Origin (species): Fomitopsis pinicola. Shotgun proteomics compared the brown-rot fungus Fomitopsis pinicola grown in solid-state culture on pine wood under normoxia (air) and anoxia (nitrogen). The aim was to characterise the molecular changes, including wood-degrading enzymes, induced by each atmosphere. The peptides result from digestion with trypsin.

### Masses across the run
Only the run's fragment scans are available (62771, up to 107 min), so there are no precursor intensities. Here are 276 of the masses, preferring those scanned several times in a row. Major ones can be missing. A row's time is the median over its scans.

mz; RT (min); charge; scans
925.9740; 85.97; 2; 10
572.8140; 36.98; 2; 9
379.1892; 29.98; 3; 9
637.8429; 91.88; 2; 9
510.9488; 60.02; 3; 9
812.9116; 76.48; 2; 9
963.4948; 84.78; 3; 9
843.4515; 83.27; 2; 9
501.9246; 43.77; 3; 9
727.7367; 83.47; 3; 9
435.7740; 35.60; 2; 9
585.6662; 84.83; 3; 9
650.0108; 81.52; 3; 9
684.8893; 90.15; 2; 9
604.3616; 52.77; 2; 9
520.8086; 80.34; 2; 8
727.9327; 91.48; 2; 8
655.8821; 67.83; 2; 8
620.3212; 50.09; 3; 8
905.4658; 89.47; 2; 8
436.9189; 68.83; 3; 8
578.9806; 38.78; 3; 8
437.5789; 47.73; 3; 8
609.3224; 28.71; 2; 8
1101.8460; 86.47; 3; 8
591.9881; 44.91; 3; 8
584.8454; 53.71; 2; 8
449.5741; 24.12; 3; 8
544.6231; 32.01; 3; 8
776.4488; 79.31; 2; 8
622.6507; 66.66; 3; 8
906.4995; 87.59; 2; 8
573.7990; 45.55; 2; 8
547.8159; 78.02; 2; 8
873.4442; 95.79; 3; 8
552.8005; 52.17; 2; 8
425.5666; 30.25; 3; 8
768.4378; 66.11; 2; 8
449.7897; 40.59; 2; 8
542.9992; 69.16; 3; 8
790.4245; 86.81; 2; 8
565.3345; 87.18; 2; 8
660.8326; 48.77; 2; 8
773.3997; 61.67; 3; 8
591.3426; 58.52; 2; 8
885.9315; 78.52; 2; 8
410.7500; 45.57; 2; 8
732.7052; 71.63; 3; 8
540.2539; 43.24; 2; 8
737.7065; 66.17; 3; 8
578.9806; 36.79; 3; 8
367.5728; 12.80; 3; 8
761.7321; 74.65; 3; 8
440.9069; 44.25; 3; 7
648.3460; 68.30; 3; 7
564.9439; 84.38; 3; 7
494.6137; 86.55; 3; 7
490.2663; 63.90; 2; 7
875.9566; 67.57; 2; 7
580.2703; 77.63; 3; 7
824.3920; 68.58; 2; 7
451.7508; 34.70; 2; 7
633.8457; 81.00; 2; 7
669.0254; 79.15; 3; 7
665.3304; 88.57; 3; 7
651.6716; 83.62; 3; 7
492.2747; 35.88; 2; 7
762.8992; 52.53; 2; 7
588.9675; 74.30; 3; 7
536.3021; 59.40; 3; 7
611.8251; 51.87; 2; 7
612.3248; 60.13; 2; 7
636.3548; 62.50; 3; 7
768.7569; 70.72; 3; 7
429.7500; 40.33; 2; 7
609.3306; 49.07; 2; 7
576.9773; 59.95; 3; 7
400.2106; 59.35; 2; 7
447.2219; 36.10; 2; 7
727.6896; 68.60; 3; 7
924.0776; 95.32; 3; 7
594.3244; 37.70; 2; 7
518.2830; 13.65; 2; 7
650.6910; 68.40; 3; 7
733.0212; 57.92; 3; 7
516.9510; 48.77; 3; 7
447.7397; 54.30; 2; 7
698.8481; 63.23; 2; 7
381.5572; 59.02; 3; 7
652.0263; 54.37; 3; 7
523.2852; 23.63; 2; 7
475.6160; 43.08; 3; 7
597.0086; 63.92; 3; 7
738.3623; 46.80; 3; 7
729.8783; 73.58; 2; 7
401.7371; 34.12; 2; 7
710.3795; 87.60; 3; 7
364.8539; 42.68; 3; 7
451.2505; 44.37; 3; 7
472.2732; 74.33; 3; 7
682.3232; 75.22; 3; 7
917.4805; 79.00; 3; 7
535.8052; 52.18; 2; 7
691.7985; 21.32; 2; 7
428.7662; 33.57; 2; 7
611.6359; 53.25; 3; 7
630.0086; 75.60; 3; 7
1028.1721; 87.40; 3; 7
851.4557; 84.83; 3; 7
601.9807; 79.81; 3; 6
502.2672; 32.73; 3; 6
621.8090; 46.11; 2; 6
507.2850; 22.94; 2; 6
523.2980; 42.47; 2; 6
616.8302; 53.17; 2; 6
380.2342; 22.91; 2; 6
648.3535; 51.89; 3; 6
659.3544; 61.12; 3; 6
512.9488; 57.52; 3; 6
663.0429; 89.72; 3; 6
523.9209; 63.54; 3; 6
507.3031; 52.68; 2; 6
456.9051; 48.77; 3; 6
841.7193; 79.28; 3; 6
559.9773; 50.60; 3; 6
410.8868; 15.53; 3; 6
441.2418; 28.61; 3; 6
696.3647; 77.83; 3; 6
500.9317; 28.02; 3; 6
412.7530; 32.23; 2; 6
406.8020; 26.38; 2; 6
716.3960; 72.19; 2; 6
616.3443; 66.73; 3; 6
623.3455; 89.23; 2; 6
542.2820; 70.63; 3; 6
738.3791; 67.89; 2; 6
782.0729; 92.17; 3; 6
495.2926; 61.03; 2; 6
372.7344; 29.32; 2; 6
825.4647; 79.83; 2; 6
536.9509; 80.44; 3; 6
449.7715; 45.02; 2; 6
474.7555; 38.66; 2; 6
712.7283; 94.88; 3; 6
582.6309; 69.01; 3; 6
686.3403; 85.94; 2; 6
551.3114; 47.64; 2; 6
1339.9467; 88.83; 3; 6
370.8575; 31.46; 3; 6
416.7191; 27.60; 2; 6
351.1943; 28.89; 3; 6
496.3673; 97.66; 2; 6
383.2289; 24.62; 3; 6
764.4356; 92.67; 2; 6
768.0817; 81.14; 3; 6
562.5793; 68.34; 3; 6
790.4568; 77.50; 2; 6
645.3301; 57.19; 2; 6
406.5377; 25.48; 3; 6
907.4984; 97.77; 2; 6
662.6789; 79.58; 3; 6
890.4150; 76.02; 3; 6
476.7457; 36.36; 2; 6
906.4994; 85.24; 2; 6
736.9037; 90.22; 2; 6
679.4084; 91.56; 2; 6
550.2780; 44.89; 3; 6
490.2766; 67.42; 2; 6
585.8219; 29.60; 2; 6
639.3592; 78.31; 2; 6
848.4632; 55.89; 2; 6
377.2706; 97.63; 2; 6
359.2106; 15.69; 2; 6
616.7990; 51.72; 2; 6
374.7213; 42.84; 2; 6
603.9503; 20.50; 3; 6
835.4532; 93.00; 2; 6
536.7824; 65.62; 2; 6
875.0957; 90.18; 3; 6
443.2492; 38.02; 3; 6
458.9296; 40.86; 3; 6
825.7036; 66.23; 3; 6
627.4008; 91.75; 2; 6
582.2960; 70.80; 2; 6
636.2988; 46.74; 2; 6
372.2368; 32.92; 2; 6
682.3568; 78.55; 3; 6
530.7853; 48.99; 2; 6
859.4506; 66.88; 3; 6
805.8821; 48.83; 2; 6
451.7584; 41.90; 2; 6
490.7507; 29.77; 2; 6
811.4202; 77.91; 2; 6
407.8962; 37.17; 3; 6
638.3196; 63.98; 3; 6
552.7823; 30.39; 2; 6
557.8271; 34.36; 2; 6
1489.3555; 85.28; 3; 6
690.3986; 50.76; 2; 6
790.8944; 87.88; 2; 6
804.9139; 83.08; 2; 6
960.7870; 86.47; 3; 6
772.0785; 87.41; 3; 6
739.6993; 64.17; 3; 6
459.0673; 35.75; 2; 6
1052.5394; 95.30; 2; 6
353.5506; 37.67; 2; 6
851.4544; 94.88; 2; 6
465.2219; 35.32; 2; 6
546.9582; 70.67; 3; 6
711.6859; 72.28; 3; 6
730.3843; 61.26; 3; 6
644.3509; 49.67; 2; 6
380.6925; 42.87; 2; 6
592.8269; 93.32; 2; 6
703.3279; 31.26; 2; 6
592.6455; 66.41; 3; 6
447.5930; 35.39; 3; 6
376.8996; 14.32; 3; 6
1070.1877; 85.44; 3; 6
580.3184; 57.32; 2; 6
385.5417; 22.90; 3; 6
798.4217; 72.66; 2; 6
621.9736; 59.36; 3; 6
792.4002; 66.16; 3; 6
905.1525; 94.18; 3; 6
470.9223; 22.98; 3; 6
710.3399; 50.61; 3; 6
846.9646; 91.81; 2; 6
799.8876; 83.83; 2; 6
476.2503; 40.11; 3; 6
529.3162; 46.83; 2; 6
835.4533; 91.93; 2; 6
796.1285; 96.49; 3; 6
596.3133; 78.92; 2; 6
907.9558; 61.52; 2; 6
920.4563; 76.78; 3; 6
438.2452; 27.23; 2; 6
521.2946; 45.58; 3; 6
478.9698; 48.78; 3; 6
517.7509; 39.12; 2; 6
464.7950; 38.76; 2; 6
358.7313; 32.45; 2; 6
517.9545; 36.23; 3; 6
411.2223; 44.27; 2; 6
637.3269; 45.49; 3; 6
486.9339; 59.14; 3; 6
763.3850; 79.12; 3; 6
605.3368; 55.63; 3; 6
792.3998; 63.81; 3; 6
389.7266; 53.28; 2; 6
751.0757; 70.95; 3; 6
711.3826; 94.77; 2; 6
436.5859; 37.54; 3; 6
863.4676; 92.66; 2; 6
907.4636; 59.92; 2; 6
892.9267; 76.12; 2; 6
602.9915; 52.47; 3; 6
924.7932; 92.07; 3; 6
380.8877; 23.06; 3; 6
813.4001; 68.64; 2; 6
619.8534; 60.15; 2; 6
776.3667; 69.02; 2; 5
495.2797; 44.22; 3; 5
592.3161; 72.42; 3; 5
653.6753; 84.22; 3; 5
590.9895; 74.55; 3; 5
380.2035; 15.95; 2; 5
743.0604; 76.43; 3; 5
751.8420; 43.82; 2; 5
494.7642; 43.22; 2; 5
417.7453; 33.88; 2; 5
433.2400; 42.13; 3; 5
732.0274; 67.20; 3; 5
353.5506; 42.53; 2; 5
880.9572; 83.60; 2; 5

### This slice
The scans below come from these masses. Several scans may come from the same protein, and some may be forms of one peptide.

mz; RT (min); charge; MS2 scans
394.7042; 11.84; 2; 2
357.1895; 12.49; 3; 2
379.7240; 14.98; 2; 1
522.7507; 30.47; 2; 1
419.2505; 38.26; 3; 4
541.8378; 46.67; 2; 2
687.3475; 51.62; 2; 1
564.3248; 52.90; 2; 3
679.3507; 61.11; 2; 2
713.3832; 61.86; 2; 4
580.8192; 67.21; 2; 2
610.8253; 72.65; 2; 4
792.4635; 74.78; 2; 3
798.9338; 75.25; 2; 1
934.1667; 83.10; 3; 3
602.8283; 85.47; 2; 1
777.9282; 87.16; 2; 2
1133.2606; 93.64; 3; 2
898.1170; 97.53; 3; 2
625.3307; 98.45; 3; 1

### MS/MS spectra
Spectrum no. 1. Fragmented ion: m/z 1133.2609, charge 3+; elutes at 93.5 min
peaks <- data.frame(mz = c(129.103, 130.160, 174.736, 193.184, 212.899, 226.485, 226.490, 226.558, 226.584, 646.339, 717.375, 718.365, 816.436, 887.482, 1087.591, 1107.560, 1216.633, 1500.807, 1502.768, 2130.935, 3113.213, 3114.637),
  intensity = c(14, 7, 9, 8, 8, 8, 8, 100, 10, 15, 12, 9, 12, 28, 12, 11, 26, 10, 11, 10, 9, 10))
Shortlist: {"LKPPFPADVGLFGC(+57.02)PTTVANVETVAVAPTIC(+57.02)R": "60%", "none of these": "40%"}
Source protein: NADH dehydrogenase [ubiquinone] flavoprotein 1, mitochondrial (FOMPIDRAFT_1026132, S8DMC4, Fomitopsis schrenkii), if the peptide is right
Assignments: y5 = 646.339, y6 = 717.375, y7 = 816.436, y8 = 887.482, y10 = 1087.591, y11 = 1216.633, y14 = 1500.807

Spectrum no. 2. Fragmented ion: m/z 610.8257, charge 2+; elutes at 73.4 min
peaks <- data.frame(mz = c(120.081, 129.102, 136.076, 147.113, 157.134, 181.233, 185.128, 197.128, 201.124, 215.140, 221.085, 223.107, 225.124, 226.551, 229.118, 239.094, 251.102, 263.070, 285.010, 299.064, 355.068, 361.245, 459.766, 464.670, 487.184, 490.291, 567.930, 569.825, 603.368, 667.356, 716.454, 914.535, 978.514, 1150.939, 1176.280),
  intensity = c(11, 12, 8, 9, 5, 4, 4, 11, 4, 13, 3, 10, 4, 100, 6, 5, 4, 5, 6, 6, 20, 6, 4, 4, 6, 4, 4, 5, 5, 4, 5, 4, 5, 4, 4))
Shortlist: {"EIDM(+15.99)LLELTK": "99%"}
Source protein: NADH dehydrogenase [ubiquinone] flavoprotein 1, mitochondrial (FOMPIDRAFT_1026132, S8DMC4, Fomitopsis schrenkii)
Assignments: y1-H2O = 129.102, y1 = 147.113, a2 = 215.140, b2-H2O = 225.124, y3 = 361.245, b4-H2O = 487.184, y4 = 490.291, y5 = 603.368, y6 = 716.454, y8 = 978.514

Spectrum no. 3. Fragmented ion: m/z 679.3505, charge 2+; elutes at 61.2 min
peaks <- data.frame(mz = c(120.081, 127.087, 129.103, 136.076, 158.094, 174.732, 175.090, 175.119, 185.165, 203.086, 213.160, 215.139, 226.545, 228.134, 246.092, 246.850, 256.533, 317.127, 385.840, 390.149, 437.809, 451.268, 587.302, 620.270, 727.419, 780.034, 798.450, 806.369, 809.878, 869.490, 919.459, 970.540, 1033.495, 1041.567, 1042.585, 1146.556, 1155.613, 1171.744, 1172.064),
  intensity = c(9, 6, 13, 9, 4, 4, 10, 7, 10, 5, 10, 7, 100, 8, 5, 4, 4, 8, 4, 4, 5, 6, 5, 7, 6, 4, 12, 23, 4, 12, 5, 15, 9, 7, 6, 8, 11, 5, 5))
Shortlist: {"AMNATAAYIYIR": "99%"}
Source protein: NADH dehydrogenase [ubiquinone] flavoprotein 1, mitochondrial (FOMPIDRAFT_1026132, S8DMC4, Fomitopsis schrenkii)
Assignments: imm. Y = 136.076, y1-NH3 = 158.094, a2 = 175.090, y1 = 175.119, b2 = 203.086, b3 = 317.127, y3 = 451.268, y5 = 727.419, y6 = 798.450, y7 = 869.490, y8 = 970.540, y9 = 1041.567, y10 = 1155.613

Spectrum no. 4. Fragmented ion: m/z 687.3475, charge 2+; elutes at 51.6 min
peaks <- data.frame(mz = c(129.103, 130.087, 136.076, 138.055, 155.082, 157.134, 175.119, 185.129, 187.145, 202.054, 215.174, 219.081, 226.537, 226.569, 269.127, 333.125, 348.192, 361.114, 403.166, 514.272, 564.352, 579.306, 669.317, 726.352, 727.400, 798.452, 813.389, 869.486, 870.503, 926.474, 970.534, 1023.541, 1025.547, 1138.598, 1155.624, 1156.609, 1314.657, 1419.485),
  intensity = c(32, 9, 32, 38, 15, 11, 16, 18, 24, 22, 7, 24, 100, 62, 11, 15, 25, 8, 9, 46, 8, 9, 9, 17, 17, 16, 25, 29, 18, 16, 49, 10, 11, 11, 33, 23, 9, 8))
Compared with scan 3, this peptide measures about 15.99 Da heavier. Recurring here: scan 3's y1, y6, y7, y8 and y10. Moved by the same mass: that scan's b2 to 219.081, b3 to 333.125.
Shortlist: {"AM(+15.99)NATAAYIYIR": "99%"}
Source protein: NADH dehydrogenase [ubiquinone] flavoprotein 1, mitochondrial (FOMPIDRAFT_1026132, S8DMC4, Fomitopsis schrenkii)
Assignments: imm. Y = 136.076, b2-CH4SO = 155.082, y1 = 175.119, b2 = 219.081, b3-CH4SO = 269.127, b3 = 333.125, int(AYI) = 348.192, y4 = 564.352, y5 = 727.400, y6 = 798.452, y7 = 869.486, y8 = 970.534, y10-NH3 = 1138.598, y10 = 1155.624

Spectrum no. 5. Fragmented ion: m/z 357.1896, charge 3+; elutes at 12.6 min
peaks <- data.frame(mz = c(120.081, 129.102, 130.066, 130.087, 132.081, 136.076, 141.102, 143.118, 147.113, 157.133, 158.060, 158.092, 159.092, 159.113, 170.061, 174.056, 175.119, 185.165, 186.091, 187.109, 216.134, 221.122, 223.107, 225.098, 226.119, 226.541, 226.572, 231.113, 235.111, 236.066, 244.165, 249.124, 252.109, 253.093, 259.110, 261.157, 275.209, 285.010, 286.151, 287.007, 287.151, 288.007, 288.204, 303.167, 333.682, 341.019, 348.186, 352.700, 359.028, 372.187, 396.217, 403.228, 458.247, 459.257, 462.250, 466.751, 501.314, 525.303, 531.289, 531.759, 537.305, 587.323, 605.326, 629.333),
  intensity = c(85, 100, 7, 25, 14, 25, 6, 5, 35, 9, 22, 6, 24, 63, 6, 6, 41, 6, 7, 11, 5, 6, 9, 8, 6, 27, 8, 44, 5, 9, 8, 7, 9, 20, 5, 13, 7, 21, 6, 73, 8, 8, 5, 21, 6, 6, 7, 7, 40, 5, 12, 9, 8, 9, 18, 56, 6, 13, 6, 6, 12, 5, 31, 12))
Shortlist: {"HFRPEVER": "95%"}
Source protein: NADH dehydrogenase [ubiquinone] flavoprotein 1, mitochondrial (FOMPIDRAFT_1026132, S8DMC4, Fomitopsis schrenkii)
Assignments: imm. F = 120.081, y1-NH3 = 158.092, y1 = 175.119, b3++ = 221.122, y2-H2O = 286.151, y3 = 403.228, y7++ = 466.751, y5 = 629.333

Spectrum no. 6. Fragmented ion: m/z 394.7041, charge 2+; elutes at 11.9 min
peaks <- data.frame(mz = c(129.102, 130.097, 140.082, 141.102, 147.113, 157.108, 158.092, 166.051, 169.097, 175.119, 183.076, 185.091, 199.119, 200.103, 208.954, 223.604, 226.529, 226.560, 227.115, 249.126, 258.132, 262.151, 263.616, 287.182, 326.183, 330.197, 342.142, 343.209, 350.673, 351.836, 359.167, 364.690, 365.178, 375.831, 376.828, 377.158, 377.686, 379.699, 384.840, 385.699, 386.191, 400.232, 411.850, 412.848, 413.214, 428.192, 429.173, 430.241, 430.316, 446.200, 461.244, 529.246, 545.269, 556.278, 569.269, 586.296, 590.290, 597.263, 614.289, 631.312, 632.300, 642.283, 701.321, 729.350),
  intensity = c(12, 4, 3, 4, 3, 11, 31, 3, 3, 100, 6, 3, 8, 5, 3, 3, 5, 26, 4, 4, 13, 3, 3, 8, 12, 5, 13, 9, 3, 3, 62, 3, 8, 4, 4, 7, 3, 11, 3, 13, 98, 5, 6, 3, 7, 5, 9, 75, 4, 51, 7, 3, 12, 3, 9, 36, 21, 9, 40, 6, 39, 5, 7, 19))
Shortlist: {"RSDSPAR": "99%"}
Source protein: Aldehyde dehydrogenase domain-containing protein (FOMPIDRAFT_56577, S8FCR0, Fomitopsis schrenkii)
Assignments: int(PA-CO) = 141.102, y1-H2O = 157.108, y1-NH3 = 158.092, int(PA) = 169.097, y1 = 175.119, int(SP) = 185.091, b4++ = 223.604, b2-NH3 = 227.115, b5-NH3++ = 263.616, y3-NH3 = 326.183, b3-NH3 = 342.142, y3 = 343.209, b3 = 359.167, precursor-H2O++ = 385.699, precursor-NH3++ = 386.191, y4-NH3 = 413.214, b4-H2O = 428.192, b4-NH3 = 429.173, y4 = 430.241, b4 = 446.200, y5 = 545.269, a6 = 586.296, b6-NH3 = 597.263, b6 = 614.289, y6 = 632.300

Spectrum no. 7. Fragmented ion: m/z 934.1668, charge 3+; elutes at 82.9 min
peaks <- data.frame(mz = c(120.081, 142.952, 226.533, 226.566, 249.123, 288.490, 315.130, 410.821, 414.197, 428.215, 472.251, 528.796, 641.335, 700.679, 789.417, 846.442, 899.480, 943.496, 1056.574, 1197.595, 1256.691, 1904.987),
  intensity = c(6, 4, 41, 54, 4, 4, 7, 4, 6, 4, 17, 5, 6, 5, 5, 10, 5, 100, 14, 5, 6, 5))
Shortlist: {"VDAGAINQLKGETFPSILPGGQVTTQR picked at isotope +3": "50%", "VDAGAIN(+0.98)QLKGETFPSILPGGQVTTQR picked at isotope +2": "30%", "VDAGAINQ(+0.98)LKGETFPSILPGGQVTTQR picked at isotope +2": "10%"}
Deamidation and a 13C precursor both add about 1 Da.
Source protein: Aldehyde dehydrogenase domain-containing protein (FOMPIDRAFT_56577, S8FCR0, Fomitopsis schrenkii)
Assignments under the best match: imm. F = 120.081, int(TF) = 249.123, int(DAGA) = 315.130, b5 = 414.197, y9++ = 472.251, y10++ = 528.796, y7 = 789.417, y8 = 846.442, y9 = 943.496, y10 = 1056.574, y12 = 1256.691

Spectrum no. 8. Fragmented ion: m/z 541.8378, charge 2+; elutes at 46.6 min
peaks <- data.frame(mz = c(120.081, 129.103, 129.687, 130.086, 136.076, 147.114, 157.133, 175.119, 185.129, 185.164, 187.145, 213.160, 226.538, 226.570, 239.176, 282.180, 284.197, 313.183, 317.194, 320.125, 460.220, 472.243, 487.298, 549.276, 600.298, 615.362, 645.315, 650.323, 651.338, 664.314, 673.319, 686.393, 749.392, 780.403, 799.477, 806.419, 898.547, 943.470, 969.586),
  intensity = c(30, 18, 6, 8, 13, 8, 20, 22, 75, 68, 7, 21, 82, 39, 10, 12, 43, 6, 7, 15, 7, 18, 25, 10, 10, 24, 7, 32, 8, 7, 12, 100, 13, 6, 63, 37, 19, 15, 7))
Shortlist: {"LAVIAQGIAAR": "99%"}
Source protein: Aminoglycoside phosphotransferase domain-containing protein (FOMPIDRAFT_1101889, S8FPW2, Fomitopsis schrenkii)
Assignments: a2 = 157.133, y1 = 175.119, b2 = 185.129, b3 = 284.197, y3 = 317.194, y5 = 487.298, y6 = 615.362, y7 = 686.393, y8 = 799.477, y9 = 898.547, y10 = 969.586
Likely also present: VLFDGM(+15.99)HGVTGPYGR, charge 3, m/z 541.26; its peaks: b2 = 213.160, y5 = 549.276, y6 = 650.323, y7 = 749.392, y8 = 806.419, y9 = 943.470

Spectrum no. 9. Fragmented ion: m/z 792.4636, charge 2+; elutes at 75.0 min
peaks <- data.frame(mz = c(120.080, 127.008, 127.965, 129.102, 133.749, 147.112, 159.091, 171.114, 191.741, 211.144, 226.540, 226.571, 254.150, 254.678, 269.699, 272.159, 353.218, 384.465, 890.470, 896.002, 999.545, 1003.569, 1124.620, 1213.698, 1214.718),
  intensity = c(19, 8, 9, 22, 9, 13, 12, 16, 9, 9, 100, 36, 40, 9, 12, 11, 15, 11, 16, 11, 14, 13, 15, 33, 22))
Shortlist: {"AVTVPIIC(+57.02)GNTVVLK": "90%"}
Source protein: Aldehyde dehydrogenase domain-containing protein (FOMPIDRAFT_56577, S8FCR0, Fomitopsis schrenkii)
Assignments: y1-H2O = 129.102, y1 = 147.112, b2 = 171.114, b3-H2O = 254.150, b3 = 272.159, b4-H2O = 353.218, y8 = 890.470, y9 = 1003.569, y11 = 1213.698

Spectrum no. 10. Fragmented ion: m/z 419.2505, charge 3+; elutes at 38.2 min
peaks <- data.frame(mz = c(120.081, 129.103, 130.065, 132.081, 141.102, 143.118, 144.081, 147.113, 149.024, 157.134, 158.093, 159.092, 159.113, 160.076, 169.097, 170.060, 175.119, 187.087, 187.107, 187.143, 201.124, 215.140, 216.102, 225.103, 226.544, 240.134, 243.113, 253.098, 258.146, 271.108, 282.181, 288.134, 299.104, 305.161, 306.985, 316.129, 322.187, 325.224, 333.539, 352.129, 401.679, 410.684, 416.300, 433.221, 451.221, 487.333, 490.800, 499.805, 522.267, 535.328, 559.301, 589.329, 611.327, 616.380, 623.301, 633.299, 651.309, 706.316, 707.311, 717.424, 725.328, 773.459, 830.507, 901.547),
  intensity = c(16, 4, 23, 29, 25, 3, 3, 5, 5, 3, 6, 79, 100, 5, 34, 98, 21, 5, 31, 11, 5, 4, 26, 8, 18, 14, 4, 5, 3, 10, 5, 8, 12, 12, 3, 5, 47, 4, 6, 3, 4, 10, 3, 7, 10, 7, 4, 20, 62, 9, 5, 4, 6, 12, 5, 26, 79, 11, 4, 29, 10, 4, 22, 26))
Shortlist: {"SVAPALTEALRK": "99%"}
Source protein: Aldehyde dehydrogenase domain-containing protein (FOMPIDRAFT_56577, S8FCR0, Fomitopsis schrenkii)
Assignments: y1-H2O = 129.103, y1 = 147.113, a2 = 159.113, b2-H2O = 169.097, b2 = 187.107, b3-H2O = 240.134, b3 = 258.146, int(PAL) = 282.181, y9+++ = 333.539, y3 = 416.300, y4 = 487.333, y9-H2O++ = 490.800, y9++ = 499.805, y10++ = 535.328, y5 = 616.380, y6 = 717.424, y7 = 830.507, y8 = 901.547

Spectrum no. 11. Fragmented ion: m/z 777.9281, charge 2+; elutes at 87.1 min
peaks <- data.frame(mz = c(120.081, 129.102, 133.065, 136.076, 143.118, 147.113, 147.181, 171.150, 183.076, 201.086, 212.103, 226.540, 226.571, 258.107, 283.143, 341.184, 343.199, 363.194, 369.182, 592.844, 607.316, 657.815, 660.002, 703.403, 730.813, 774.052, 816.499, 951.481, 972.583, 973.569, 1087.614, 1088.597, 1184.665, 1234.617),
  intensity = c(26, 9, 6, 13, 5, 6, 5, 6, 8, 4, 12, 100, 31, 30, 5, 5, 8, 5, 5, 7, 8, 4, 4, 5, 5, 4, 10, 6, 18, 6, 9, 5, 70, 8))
Shortlist: {"EAGLPDGVLNVISTR(+14.02)": "65%", "none of these": "35%"}
Source protein: Aldehyde dehydrogenase domain-containing protein (FOMPIDRAFT_56577, S8FCR0, Fomitopsis schrenkii), if the peptide is right
Assignments: b2-H2O = 183.076, b2 = 201.086, b3 = 258.107, y11++ = 592.844, y6 = 703.403, y7 = 816.499, y9 = 972.583, y10 = 1087.614, y11 = 1184.665

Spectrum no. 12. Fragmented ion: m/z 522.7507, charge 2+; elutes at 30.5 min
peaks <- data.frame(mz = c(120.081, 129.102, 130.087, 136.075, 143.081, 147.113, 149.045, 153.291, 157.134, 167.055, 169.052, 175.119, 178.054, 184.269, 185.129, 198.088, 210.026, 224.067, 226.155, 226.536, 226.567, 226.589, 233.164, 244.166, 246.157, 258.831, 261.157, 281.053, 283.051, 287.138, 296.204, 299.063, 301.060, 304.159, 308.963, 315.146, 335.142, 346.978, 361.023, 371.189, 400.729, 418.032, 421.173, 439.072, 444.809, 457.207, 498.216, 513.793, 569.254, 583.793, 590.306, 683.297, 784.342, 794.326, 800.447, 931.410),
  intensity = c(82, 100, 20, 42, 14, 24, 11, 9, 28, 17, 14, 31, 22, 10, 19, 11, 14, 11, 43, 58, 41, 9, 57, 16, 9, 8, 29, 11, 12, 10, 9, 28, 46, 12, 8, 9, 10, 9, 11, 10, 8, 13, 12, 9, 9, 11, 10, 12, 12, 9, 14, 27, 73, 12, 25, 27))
Shortlist: {"IFTNAYC(+57.02)R": "99%"}
Source protein: NADH dehydrogenase [ubiquinone] flavoprotein 1, mitochondrial (FOMPIDRAFT_1026132, S8DMC4, Fomitopsis schrenkii)
Assignments: imm. F = 120.081, imm. Y = 136.075, y1 = 175.119, a2 = 233.164, b2 = 261.157, int(TNA) = 287.138, y7-H2O++ = 457.207, y3 = 498.216, y4 = 569.254, y5 = 683.297, y6 = 784.342, y7 = 931.410

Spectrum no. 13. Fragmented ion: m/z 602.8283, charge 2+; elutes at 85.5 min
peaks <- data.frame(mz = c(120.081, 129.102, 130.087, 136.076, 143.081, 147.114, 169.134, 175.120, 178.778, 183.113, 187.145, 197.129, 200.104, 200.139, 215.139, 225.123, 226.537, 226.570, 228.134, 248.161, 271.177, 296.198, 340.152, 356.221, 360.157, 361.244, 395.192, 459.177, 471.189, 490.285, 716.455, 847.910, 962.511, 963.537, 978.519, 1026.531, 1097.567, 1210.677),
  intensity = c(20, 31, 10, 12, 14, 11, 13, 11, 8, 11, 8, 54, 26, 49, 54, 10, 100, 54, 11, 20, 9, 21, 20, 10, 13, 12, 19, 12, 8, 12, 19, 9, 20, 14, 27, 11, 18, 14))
Against scan 2, the neutral mass is about 15.99 Da lighter. The peaks in common include scan 2's y1, y3, y4 and y6. Shifted by that mass: that scan's y8 to 962.511.
Shortlist: {"EIDMLLELTK": "99%"}
Source protein: NADH dehydrogenase [ubiquinone] flavoprotein 1, mitochondrial (FOMPIDRAFT_1026132, S8DMC4, Fomitopsis schrenkii)
Assignments: y1-H2O = 129.102, y1-NH3 = 130.087, y1 = 147.114, a2 = 215.139, b2-H2O = 225.123, y2 = 248.161, b3-H2O = 340.152, int(IDM) = 360.157, y3 = 361.244, b4-H2O = 471.189, y4 = 490.285, y6 = 716.455, y8 = 962.511

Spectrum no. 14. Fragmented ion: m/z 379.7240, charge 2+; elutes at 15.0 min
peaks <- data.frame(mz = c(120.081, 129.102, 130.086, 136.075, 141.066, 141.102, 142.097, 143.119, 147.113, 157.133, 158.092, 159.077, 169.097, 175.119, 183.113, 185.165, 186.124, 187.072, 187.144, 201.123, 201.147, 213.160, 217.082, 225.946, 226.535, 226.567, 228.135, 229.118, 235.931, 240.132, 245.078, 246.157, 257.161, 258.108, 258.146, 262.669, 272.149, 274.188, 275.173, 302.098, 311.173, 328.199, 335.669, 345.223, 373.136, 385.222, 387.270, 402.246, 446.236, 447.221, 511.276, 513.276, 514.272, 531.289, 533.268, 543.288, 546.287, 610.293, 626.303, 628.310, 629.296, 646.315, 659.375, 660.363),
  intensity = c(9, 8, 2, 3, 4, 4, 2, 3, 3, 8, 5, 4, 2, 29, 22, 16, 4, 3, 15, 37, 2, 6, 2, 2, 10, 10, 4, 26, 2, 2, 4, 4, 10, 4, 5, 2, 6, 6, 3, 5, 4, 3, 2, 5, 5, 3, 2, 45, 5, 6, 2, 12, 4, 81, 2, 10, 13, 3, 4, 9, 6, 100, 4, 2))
Shortlist: {"VLVGDQK": "90%"}
Source protein: Aldehyde dehydrogenase domain-containing protein (FOMPIDRAFT_56577, S8FCR0, Fomitopsis schrenkii)
Assignments: y1-H2O = 129.102, y1-NH3 = 130.086, y1 = 147.113, a2 = 185.165, b2 = 213.160, y2-H2O = 257.161, y2-NH3 = 258.146, y2 = 275.173, y4 = 447.221, y5 = 546.287, y6 = 659.375

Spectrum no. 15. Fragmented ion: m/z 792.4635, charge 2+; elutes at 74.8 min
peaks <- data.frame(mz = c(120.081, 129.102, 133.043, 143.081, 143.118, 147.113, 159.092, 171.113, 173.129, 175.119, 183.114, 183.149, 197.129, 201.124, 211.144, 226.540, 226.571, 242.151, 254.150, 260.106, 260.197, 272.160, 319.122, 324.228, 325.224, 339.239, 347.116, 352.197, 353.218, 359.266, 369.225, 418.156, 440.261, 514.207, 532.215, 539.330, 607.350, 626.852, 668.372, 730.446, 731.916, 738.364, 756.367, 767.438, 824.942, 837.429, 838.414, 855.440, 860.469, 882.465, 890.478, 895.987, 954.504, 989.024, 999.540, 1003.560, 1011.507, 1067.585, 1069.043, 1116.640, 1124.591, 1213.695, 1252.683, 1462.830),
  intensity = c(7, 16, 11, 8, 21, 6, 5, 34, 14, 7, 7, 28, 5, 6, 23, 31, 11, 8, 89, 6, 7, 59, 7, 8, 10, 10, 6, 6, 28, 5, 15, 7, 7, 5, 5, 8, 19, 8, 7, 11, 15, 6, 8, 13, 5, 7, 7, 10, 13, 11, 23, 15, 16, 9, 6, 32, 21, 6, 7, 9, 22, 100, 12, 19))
The same precursor as scan 9 and at about the same time. Recurring here: that scan's b2, b3, y1, y8, y9 and y11.
Shortlist: {"AVTVPIIC(+57.02)GNTVVLK": "99%"}
Source protein: Aldehyde dehydrogenase domain-containing protein (FOMPIDRAFT_56577, S8FCR0, Fomitopsis schrenkii)
Assignments: y1-H2O = 129.102, imm. C(cam) = 133.043, a2 = 143.118, y1 = 147.113, b2 = 171.113, int(VT-CO) = 173.129, int(VT-H2O) = 183.114, int(PI-CO) = 183.149, int(VP) = 197.129, int(VT) = 201.124, int(PI) = 211.144, b3-H2O = 254.150, y2 = 260.197, b3 = 272.160, int(PII) = 324.228, b4-H2O = 353.218, y3 = 359.266, y11++ = 607.350, y7 = 730.446, y8 = 890.478, y9 = 1003.560, y10 = 1116.640, y11 = 1213.695
Likely also present: AAVC(+57.02)WAAGEPLKLEDVEVAPPR, charge 3, m/z 793.41; its peaks: b2 = 143.081, y1 = 175.119, b3 = 242.151, y3 = 369.225, y4 = 440.261, y5 = 539.330, y6 = 668.372, y7 = 767.438, y8 = 882.465, y9 = 1011.507, y10 = 1124.591, y11 = 1252.683, y13 = 1462.830

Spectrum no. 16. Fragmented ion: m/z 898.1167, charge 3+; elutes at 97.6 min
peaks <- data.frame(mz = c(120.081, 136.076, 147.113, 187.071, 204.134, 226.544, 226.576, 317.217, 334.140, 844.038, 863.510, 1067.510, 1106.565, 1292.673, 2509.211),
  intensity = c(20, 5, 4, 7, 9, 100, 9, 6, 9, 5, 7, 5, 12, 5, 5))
Shortlist: {"GEFFQEASHLQQAINEAYAAGLIGK": "90%"}
Source protein: NADH dehydrogenase [ubiquinone] flavoprotein 1, mitochondrial (FOMPIDRAFT_1026132, S8DMC4, Fomitopsis schrenkii)
Assignments: imm. F = 120.081, imm. Y = 136.076, y1 = 147.113, b2 = 187.071, y2 = 204.134, y3 = 317.217, b3 = 334.140

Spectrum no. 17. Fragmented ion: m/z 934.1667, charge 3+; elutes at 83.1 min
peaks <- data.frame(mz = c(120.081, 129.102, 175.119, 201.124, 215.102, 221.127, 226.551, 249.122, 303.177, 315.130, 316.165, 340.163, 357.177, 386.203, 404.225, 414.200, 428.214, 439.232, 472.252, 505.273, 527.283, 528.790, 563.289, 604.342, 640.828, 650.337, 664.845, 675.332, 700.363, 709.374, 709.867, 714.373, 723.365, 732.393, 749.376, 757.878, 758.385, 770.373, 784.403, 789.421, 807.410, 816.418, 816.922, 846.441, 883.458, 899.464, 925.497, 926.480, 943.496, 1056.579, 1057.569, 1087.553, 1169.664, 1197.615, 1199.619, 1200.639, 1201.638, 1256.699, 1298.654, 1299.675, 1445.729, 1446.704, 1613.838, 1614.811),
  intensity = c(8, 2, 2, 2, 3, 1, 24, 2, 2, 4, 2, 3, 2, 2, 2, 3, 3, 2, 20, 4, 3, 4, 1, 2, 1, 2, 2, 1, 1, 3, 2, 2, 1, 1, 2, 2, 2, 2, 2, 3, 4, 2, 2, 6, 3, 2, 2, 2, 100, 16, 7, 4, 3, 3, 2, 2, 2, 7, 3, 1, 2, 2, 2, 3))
Shortlist: {"VDAGAIN(+0.98)QLKGETFPSILPGGQVTTQR picked at isotope +2": "70%", "VDAGAINQ(+0.98)LKGETFPSILPGGQVTTQR picked at isotope +2": "20%"}
Source protein: Aldehyde dehydrogenase domain-containing protein (FOMPIDRAFT_56577, S8FCR0, Fomitopsis schrenkii)
Assignments under the best match: imm. F = 120.081, y1 = 175.119, int(SI) = 201.124, b2 = 215.102, int(TF-CO) = 221.127, int(TF) = 249.122, y2 = 303.177, int(DAGA) = 315.130, int(PGGQ) = 340.163, int(IN(+0.98)Q) = 357.177, a5 = 386.203, y3 = 404.225, b5 = 414.200, int(AIN(+0.98)Q) = 428.214, int(PGGQV) = 439.232, y9++ = 472.252, y4 = 505.273, b6 = 527.283, y10++ = 528.790, y5 = 604.342, b13-H2O++ = 640.828, b14++ = 723.365, y6 = 732.393, b8 = 770.373, y7 = 789.421, y8 = 846.441, b9 = 883.458, y9 = 943.496, y10 = 1056.579, y11 = 1169.664, b12 = 1197.615, y12 = 1256.699, b13 = 1298.654, b14 = 1445.729

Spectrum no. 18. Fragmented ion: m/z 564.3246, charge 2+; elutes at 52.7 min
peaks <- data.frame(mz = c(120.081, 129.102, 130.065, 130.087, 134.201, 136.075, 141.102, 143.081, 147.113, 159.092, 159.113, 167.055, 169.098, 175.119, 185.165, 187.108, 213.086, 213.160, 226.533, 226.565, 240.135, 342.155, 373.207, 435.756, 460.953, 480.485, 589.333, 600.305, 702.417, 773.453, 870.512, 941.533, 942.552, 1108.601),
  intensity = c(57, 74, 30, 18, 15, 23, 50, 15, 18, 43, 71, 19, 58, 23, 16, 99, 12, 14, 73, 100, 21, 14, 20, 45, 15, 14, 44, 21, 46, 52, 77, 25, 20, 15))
Compared with scan 10, this peptide measures about 128.10 Da lighter. Shared peaks include scan 10's b2. Shifted by that mass, divided by the ion's charge: scan 10's y6 to 589.333 (y5 here), y7 to 702.417 (y6 here), y8 to 773.453 (y7 here), y9++ to 435.756 (y8++ here).
Shortlist: {"SVAPALTEALR": "99%"}
Source protein: Aldehyde dehydrogenase domain-containing protein (FOMPIDRAFT_56577, S8FCR0, Fomitopsis schrenkii)
Assignments: a2 = 159.113, b2-H2O = 169.098, y1 = 175.119, b2 = 187.108, b3-H2O = 240.135, y8++ = 435.756, y5 = 589.333, y6 = 702.417, y7 = 773.453, y8 = 870.512

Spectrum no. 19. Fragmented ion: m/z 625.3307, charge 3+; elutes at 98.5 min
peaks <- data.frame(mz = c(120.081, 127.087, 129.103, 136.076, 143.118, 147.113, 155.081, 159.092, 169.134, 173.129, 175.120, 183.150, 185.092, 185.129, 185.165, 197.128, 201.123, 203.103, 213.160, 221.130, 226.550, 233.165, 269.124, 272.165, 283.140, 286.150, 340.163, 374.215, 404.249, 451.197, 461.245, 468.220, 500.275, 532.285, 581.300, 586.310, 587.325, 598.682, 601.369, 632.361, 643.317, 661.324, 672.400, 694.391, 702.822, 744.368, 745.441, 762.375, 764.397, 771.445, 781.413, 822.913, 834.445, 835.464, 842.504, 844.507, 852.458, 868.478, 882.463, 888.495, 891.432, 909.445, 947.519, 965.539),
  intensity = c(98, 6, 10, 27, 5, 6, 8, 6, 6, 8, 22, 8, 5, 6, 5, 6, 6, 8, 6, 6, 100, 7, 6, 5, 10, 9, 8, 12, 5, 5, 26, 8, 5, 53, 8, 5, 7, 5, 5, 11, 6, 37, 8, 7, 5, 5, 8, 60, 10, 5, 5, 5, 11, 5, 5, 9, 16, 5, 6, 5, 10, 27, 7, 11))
Shortlist: {"AGGPGQILSALFTEASAQR": "99%"}
Source protein: Aldehyde dehydrogenase domain-containing protein (FOMPIDRAFT_56577, S8FCR0, Fomitopsis schrenkii)
Assignments: imm. F = 120.081, int(GP-CO) = 127.087, int(GP) = 155.081, int(LS-CO) = 173.129, y1 = 175.120, int(AL) = 185.129, int(LS) = 201.123, int(GGPG) = 269.124, b4 = 283.140, y2-NH3 = 286.150, b5 = 340.163, y3 = 374.215, b6-NH3 = 451.197, y4 = 461.245, b6 = 468.220, y5 = 532.285, b7 = 581.300, y6-H2O = 643.317, y6 = 661.324, b8 = 694.391, y7-H2O = 744.368, y7 = 762.375, b9-NH3 = 764.397, b9 = 781.413, b10-H2O = 834.445, b10 = 852.458, y8-H2O = 891.432, y8 = 909.445, b11-H2O = 947.519, b11 = 965.539

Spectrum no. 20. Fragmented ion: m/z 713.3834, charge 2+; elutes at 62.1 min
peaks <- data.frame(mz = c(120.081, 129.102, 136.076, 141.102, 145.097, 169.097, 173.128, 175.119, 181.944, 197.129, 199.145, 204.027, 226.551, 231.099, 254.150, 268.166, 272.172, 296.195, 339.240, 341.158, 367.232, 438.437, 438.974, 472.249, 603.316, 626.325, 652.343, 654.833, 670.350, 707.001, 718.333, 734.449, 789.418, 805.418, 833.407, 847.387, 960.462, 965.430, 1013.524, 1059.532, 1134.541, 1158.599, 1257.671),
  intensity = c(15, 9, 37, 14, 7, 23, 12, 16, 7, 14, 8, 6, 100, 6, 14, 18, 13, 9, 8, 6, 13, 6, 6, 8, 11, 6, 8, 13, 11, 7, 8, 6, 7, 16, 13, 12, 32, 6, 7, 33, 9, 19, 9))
Shortlist: {"APVVVLEDADIER": "99%"}
Source protein: Aldehyde dehydrogenase domain-containing protein (FOMPIDRAFT_56577, S8FCR0, Fomitopsis schrenkii)
Assignments: a2 = 141.102, b2 = 169.097, y1 = 175.119, b3 = 268.166, int(PVV) = 296.195, a4 = 339.240, b4 = 367.232, y5 = 603.316, y6 = 718.333, y7 = 847.387, y8 = 960.462, y9 = 1059.532, y10 = 1158.599, y11 = 1257.671

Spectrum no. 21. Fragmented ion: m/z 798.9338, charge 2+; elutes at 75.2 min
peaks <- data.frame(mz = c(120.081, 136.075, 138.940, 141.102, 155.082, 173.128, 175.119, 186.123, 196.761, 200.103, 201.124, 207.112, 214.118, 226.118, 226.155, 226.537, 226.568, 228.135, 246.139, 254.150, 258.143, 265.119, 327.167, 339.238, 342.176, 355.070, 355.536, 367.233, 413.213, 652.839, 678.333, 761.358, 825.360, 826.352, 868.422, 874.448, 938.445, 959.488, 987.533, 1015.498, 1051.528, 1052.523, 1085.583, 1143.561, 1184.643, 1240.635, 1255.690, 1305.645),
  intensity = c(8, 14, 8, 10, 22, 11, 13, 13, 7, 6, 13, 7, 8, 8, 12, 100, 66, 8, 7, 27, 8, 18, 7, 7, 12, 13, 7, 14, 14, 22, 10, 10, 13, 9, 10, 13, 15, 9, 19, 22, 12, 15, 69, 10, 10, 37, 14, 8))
Shortlist: {"NVQAVPISLEELER": "90%"}
Source protein: Aminoglycoside phosphotransferase domain-containing protein (FOMPIDRAFT_1101889, S8FPW2, Fomitopsis schrenkii)
Assignments: y1 = 175.119, a2 = 186.123, b2 = 214.118, b3 = 342.176, b4 = 413.213, y9 = 1085.583, y10 = 1184.643, y11 = 1255.690

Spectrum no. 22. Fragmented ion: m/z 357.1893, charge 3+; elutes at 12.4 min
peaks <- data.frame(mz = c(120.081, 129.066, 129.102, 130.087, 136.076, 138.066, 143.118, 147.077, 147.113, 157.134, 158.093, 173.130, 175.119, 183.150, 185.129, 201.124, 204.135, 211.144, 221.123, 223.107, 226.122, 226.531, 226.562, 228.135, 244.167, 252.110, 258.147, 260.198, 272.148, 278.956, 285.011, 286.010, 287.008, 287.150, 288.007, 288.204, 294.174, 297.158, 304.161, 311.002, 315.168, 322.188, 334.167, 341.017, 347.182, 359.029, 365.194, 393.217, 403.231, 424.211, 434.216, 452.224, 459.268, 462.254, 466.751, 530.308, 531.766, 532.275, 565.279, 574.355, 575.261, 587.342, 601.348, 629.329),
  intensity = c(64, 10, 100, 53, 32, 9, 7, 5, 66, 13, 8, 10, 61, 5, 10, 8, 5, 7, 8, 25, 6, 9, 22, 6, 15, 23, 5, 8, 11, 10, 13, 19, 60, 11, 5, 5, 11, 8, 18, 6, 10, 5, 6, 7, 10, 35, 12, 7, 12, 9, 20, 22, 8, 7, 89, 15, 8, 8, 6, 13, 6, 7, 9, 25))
The same precursor as scan 5 and at about the same time. Recurring here: scan 5's b3++, y1, y3, y5 and y7++.
Shortlist: {"HFRPEVER": "99%"}
Source protein: NADH dehydrogenase [ubiquinone] flavoprotein 1, mitochondrial (FOMPIDRAFT_1026132, S8DMC4, Fomitopsis schrenkii)
Assignments: imm. F = 120.081, y1-NH3 = 158.093, y1 = 175.119, b3++ = 221.123, y2 = 304.161, y5++ = 315.168, b5++ = 334.167, y6++ = 393.217, y3 = 403.231, b3-NH3 = 424.211, y7++ = 466.751, y4 = 532.275, y5 = 629.329

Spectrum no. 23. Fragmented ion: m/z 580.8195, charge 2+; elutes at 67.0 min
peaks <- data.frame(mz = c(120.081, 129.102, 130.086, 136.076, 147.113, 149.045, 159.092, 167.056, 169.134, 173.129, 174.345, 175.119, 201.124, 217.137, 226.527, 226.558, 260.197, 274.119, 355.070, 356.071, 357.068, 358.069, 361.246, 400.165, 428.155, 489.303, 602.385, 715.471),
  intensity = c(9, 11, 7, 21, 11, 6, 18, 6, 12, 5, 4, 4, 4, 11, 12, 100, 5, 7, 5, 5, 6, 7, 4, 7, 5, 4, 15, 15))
Shortlist: {"GDSWIIQTIK": "99%"}
Source protein: NADH dehydrogenase [ubiquinone] flavoprotein 1, mitochondrial (FOMPIDRAFT_1026132, S8DMC4, Fomitopsis schrenkii)
Assignments: y1-H2O = 129.102, y1-NH3 = 130.086, y1 = 147.113, imm. W = 159.092, y2 = 260.197, y3 = 361.246, b4-H2O = 428.155, y4 = 489.303, y5 = 602.385, y6 = 715.471

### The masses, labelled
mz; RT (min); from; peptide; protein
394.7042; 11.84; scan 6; RSDSPAR; Aldehyde dehydrogenase domain-containing protein (S8FCR0)
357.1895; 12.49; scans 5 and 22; HFRPEVER; NADH dehydrogenase [ubiquinone] flavoprotein 1, mitochondrial (S8DMC4)
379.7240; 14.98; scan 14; VLVGDQK; Aldehyde dehydrogenase domain-containing protein (S8FCR0)
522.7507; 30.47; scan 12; IFTNAYC(+57.02)R; NADH dehydrogenase [ubiquinone] flavoprotein 1, mitochondrial (S8DMC4)
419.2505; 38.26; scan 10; SVAPALTEALRK; Aldehyde dehydrogenase domain-containing protein (S8FCR0)
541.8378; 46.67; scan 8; LAVIAQGIAAR; Aminoglycoside phosphotransferase domain-containing protein (S8FPW2)
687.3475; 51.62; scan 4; AM(+15.99)NATAAYIYIR; NADH dehydrogenase [ubiquinone] flavoprotein 1, mitochondrial (S8DMC4)
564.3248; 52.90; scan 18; SVAPALTEALR; Aldehyde dehydrogenase domain-containing protein (S8FCR0)
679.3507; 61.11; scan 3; AMNATAAYIYIR; NADH dehydrogenase [ubiquinone] flavoprotein 1, mitochondrial (S8DMC4)
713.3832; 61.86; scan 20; APVVVLEDADIER; Aldehyde dehydrogenase domain-containing protein (S8FCR0)
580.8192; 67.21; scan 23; GDSWIIQTIK; NADH dehydrogenase [ubiquinone] flavoprotein 1, mitochondrial (S8DMC4)
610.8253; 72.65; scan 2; EIDM(+15.99)LLELTK; NADH dehydrogenase [ubiquinone] flavoprotein 1, mitochondrial (S8DMC4)
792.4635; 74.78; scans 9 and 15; AVTVPIIC(+57.02)GNTVVLK; Aldehyde dehydrogenase domain-containing protein (S8FCR0)
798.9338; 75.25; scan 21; NVQAVPISLEELER; Aminoglycoside phosphotransferase domain-containing protein (S8FPW2)
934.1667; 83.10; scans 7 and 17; VDAGAIN(+0.98)QLKGETFPSILPGGQVTTQR picked at isotope +2 (uncertain); Aldehyde dehydrogenase domain-containing protein (S8FCR0)
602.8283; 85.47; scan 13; EIDMLLELTK; NADH dehydrogenase [ubiquinone] flavoprotein 1, mitochondrial (S8DMC4)
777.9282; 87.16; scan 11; EAGLPDGVLNVISTR(+14.02) (uncertain); Aldehyde dehydrogenase domain-containing protein (S8FCR0), if the peptide is right
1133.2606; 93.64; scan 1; LKPPFPADVGLFGC(+57.02)PTTVANVETVAVAPTIC(+57.02)R (uncertain); NADH dehydrogenase [ubiquinone] flavoprotein 1, mitochondrial (S8DMC4), if the peptide is right
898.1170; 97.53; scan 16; GEFFQEASHLQQAINEAYAAGLIGK; NADH dehydrogenase [ubiquinone] flavoprotein 1, mitochondrial (S8DMC4)
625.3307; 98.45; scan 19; AGGPGQILSALFTEASAQR; Aldehyde dehydrogenase domain-containing protein (S8FCR0)

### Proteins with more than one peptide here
- Scans 2, 3, 4, 5, 12, 13, 16, 22 and 23: 6 peptides of NADH dehydrogenase [ubiquinone] flavoprotein 1, mitochondrial (FOMPIDRAFT_1026132, S8DMC4, Fomitopsis schrenkii). These scans cover residues 43-50, 74-83, 153-189, 413-422 and 446-453 of its 498 residues. Scan 1 may belong here too.
- Scans 6, 7, 9, 10, 14, 15, 17, 18, 19 and 20: 8 peptides of Aldehyde dehydrogenase domain-containing protein (FOMPIDRAFT_56577, S8FCR0, Fomitopsis schrenkii). These scans cover residues 115-141, 163-177, 210-216, 260-272, 300-311, 318-336 and 351-357 of its 492 residues. Scan 11 may belong here too.
- Scans 8 and 21: 2 peptides of Aminoglycoside phosphotransferase domain-containing protein (FOMPIDRAFT_1101889, S8FPW2, Fomitopsis schrenkii). These scans cover residues 297-310 and 336-346 of its 374 residues.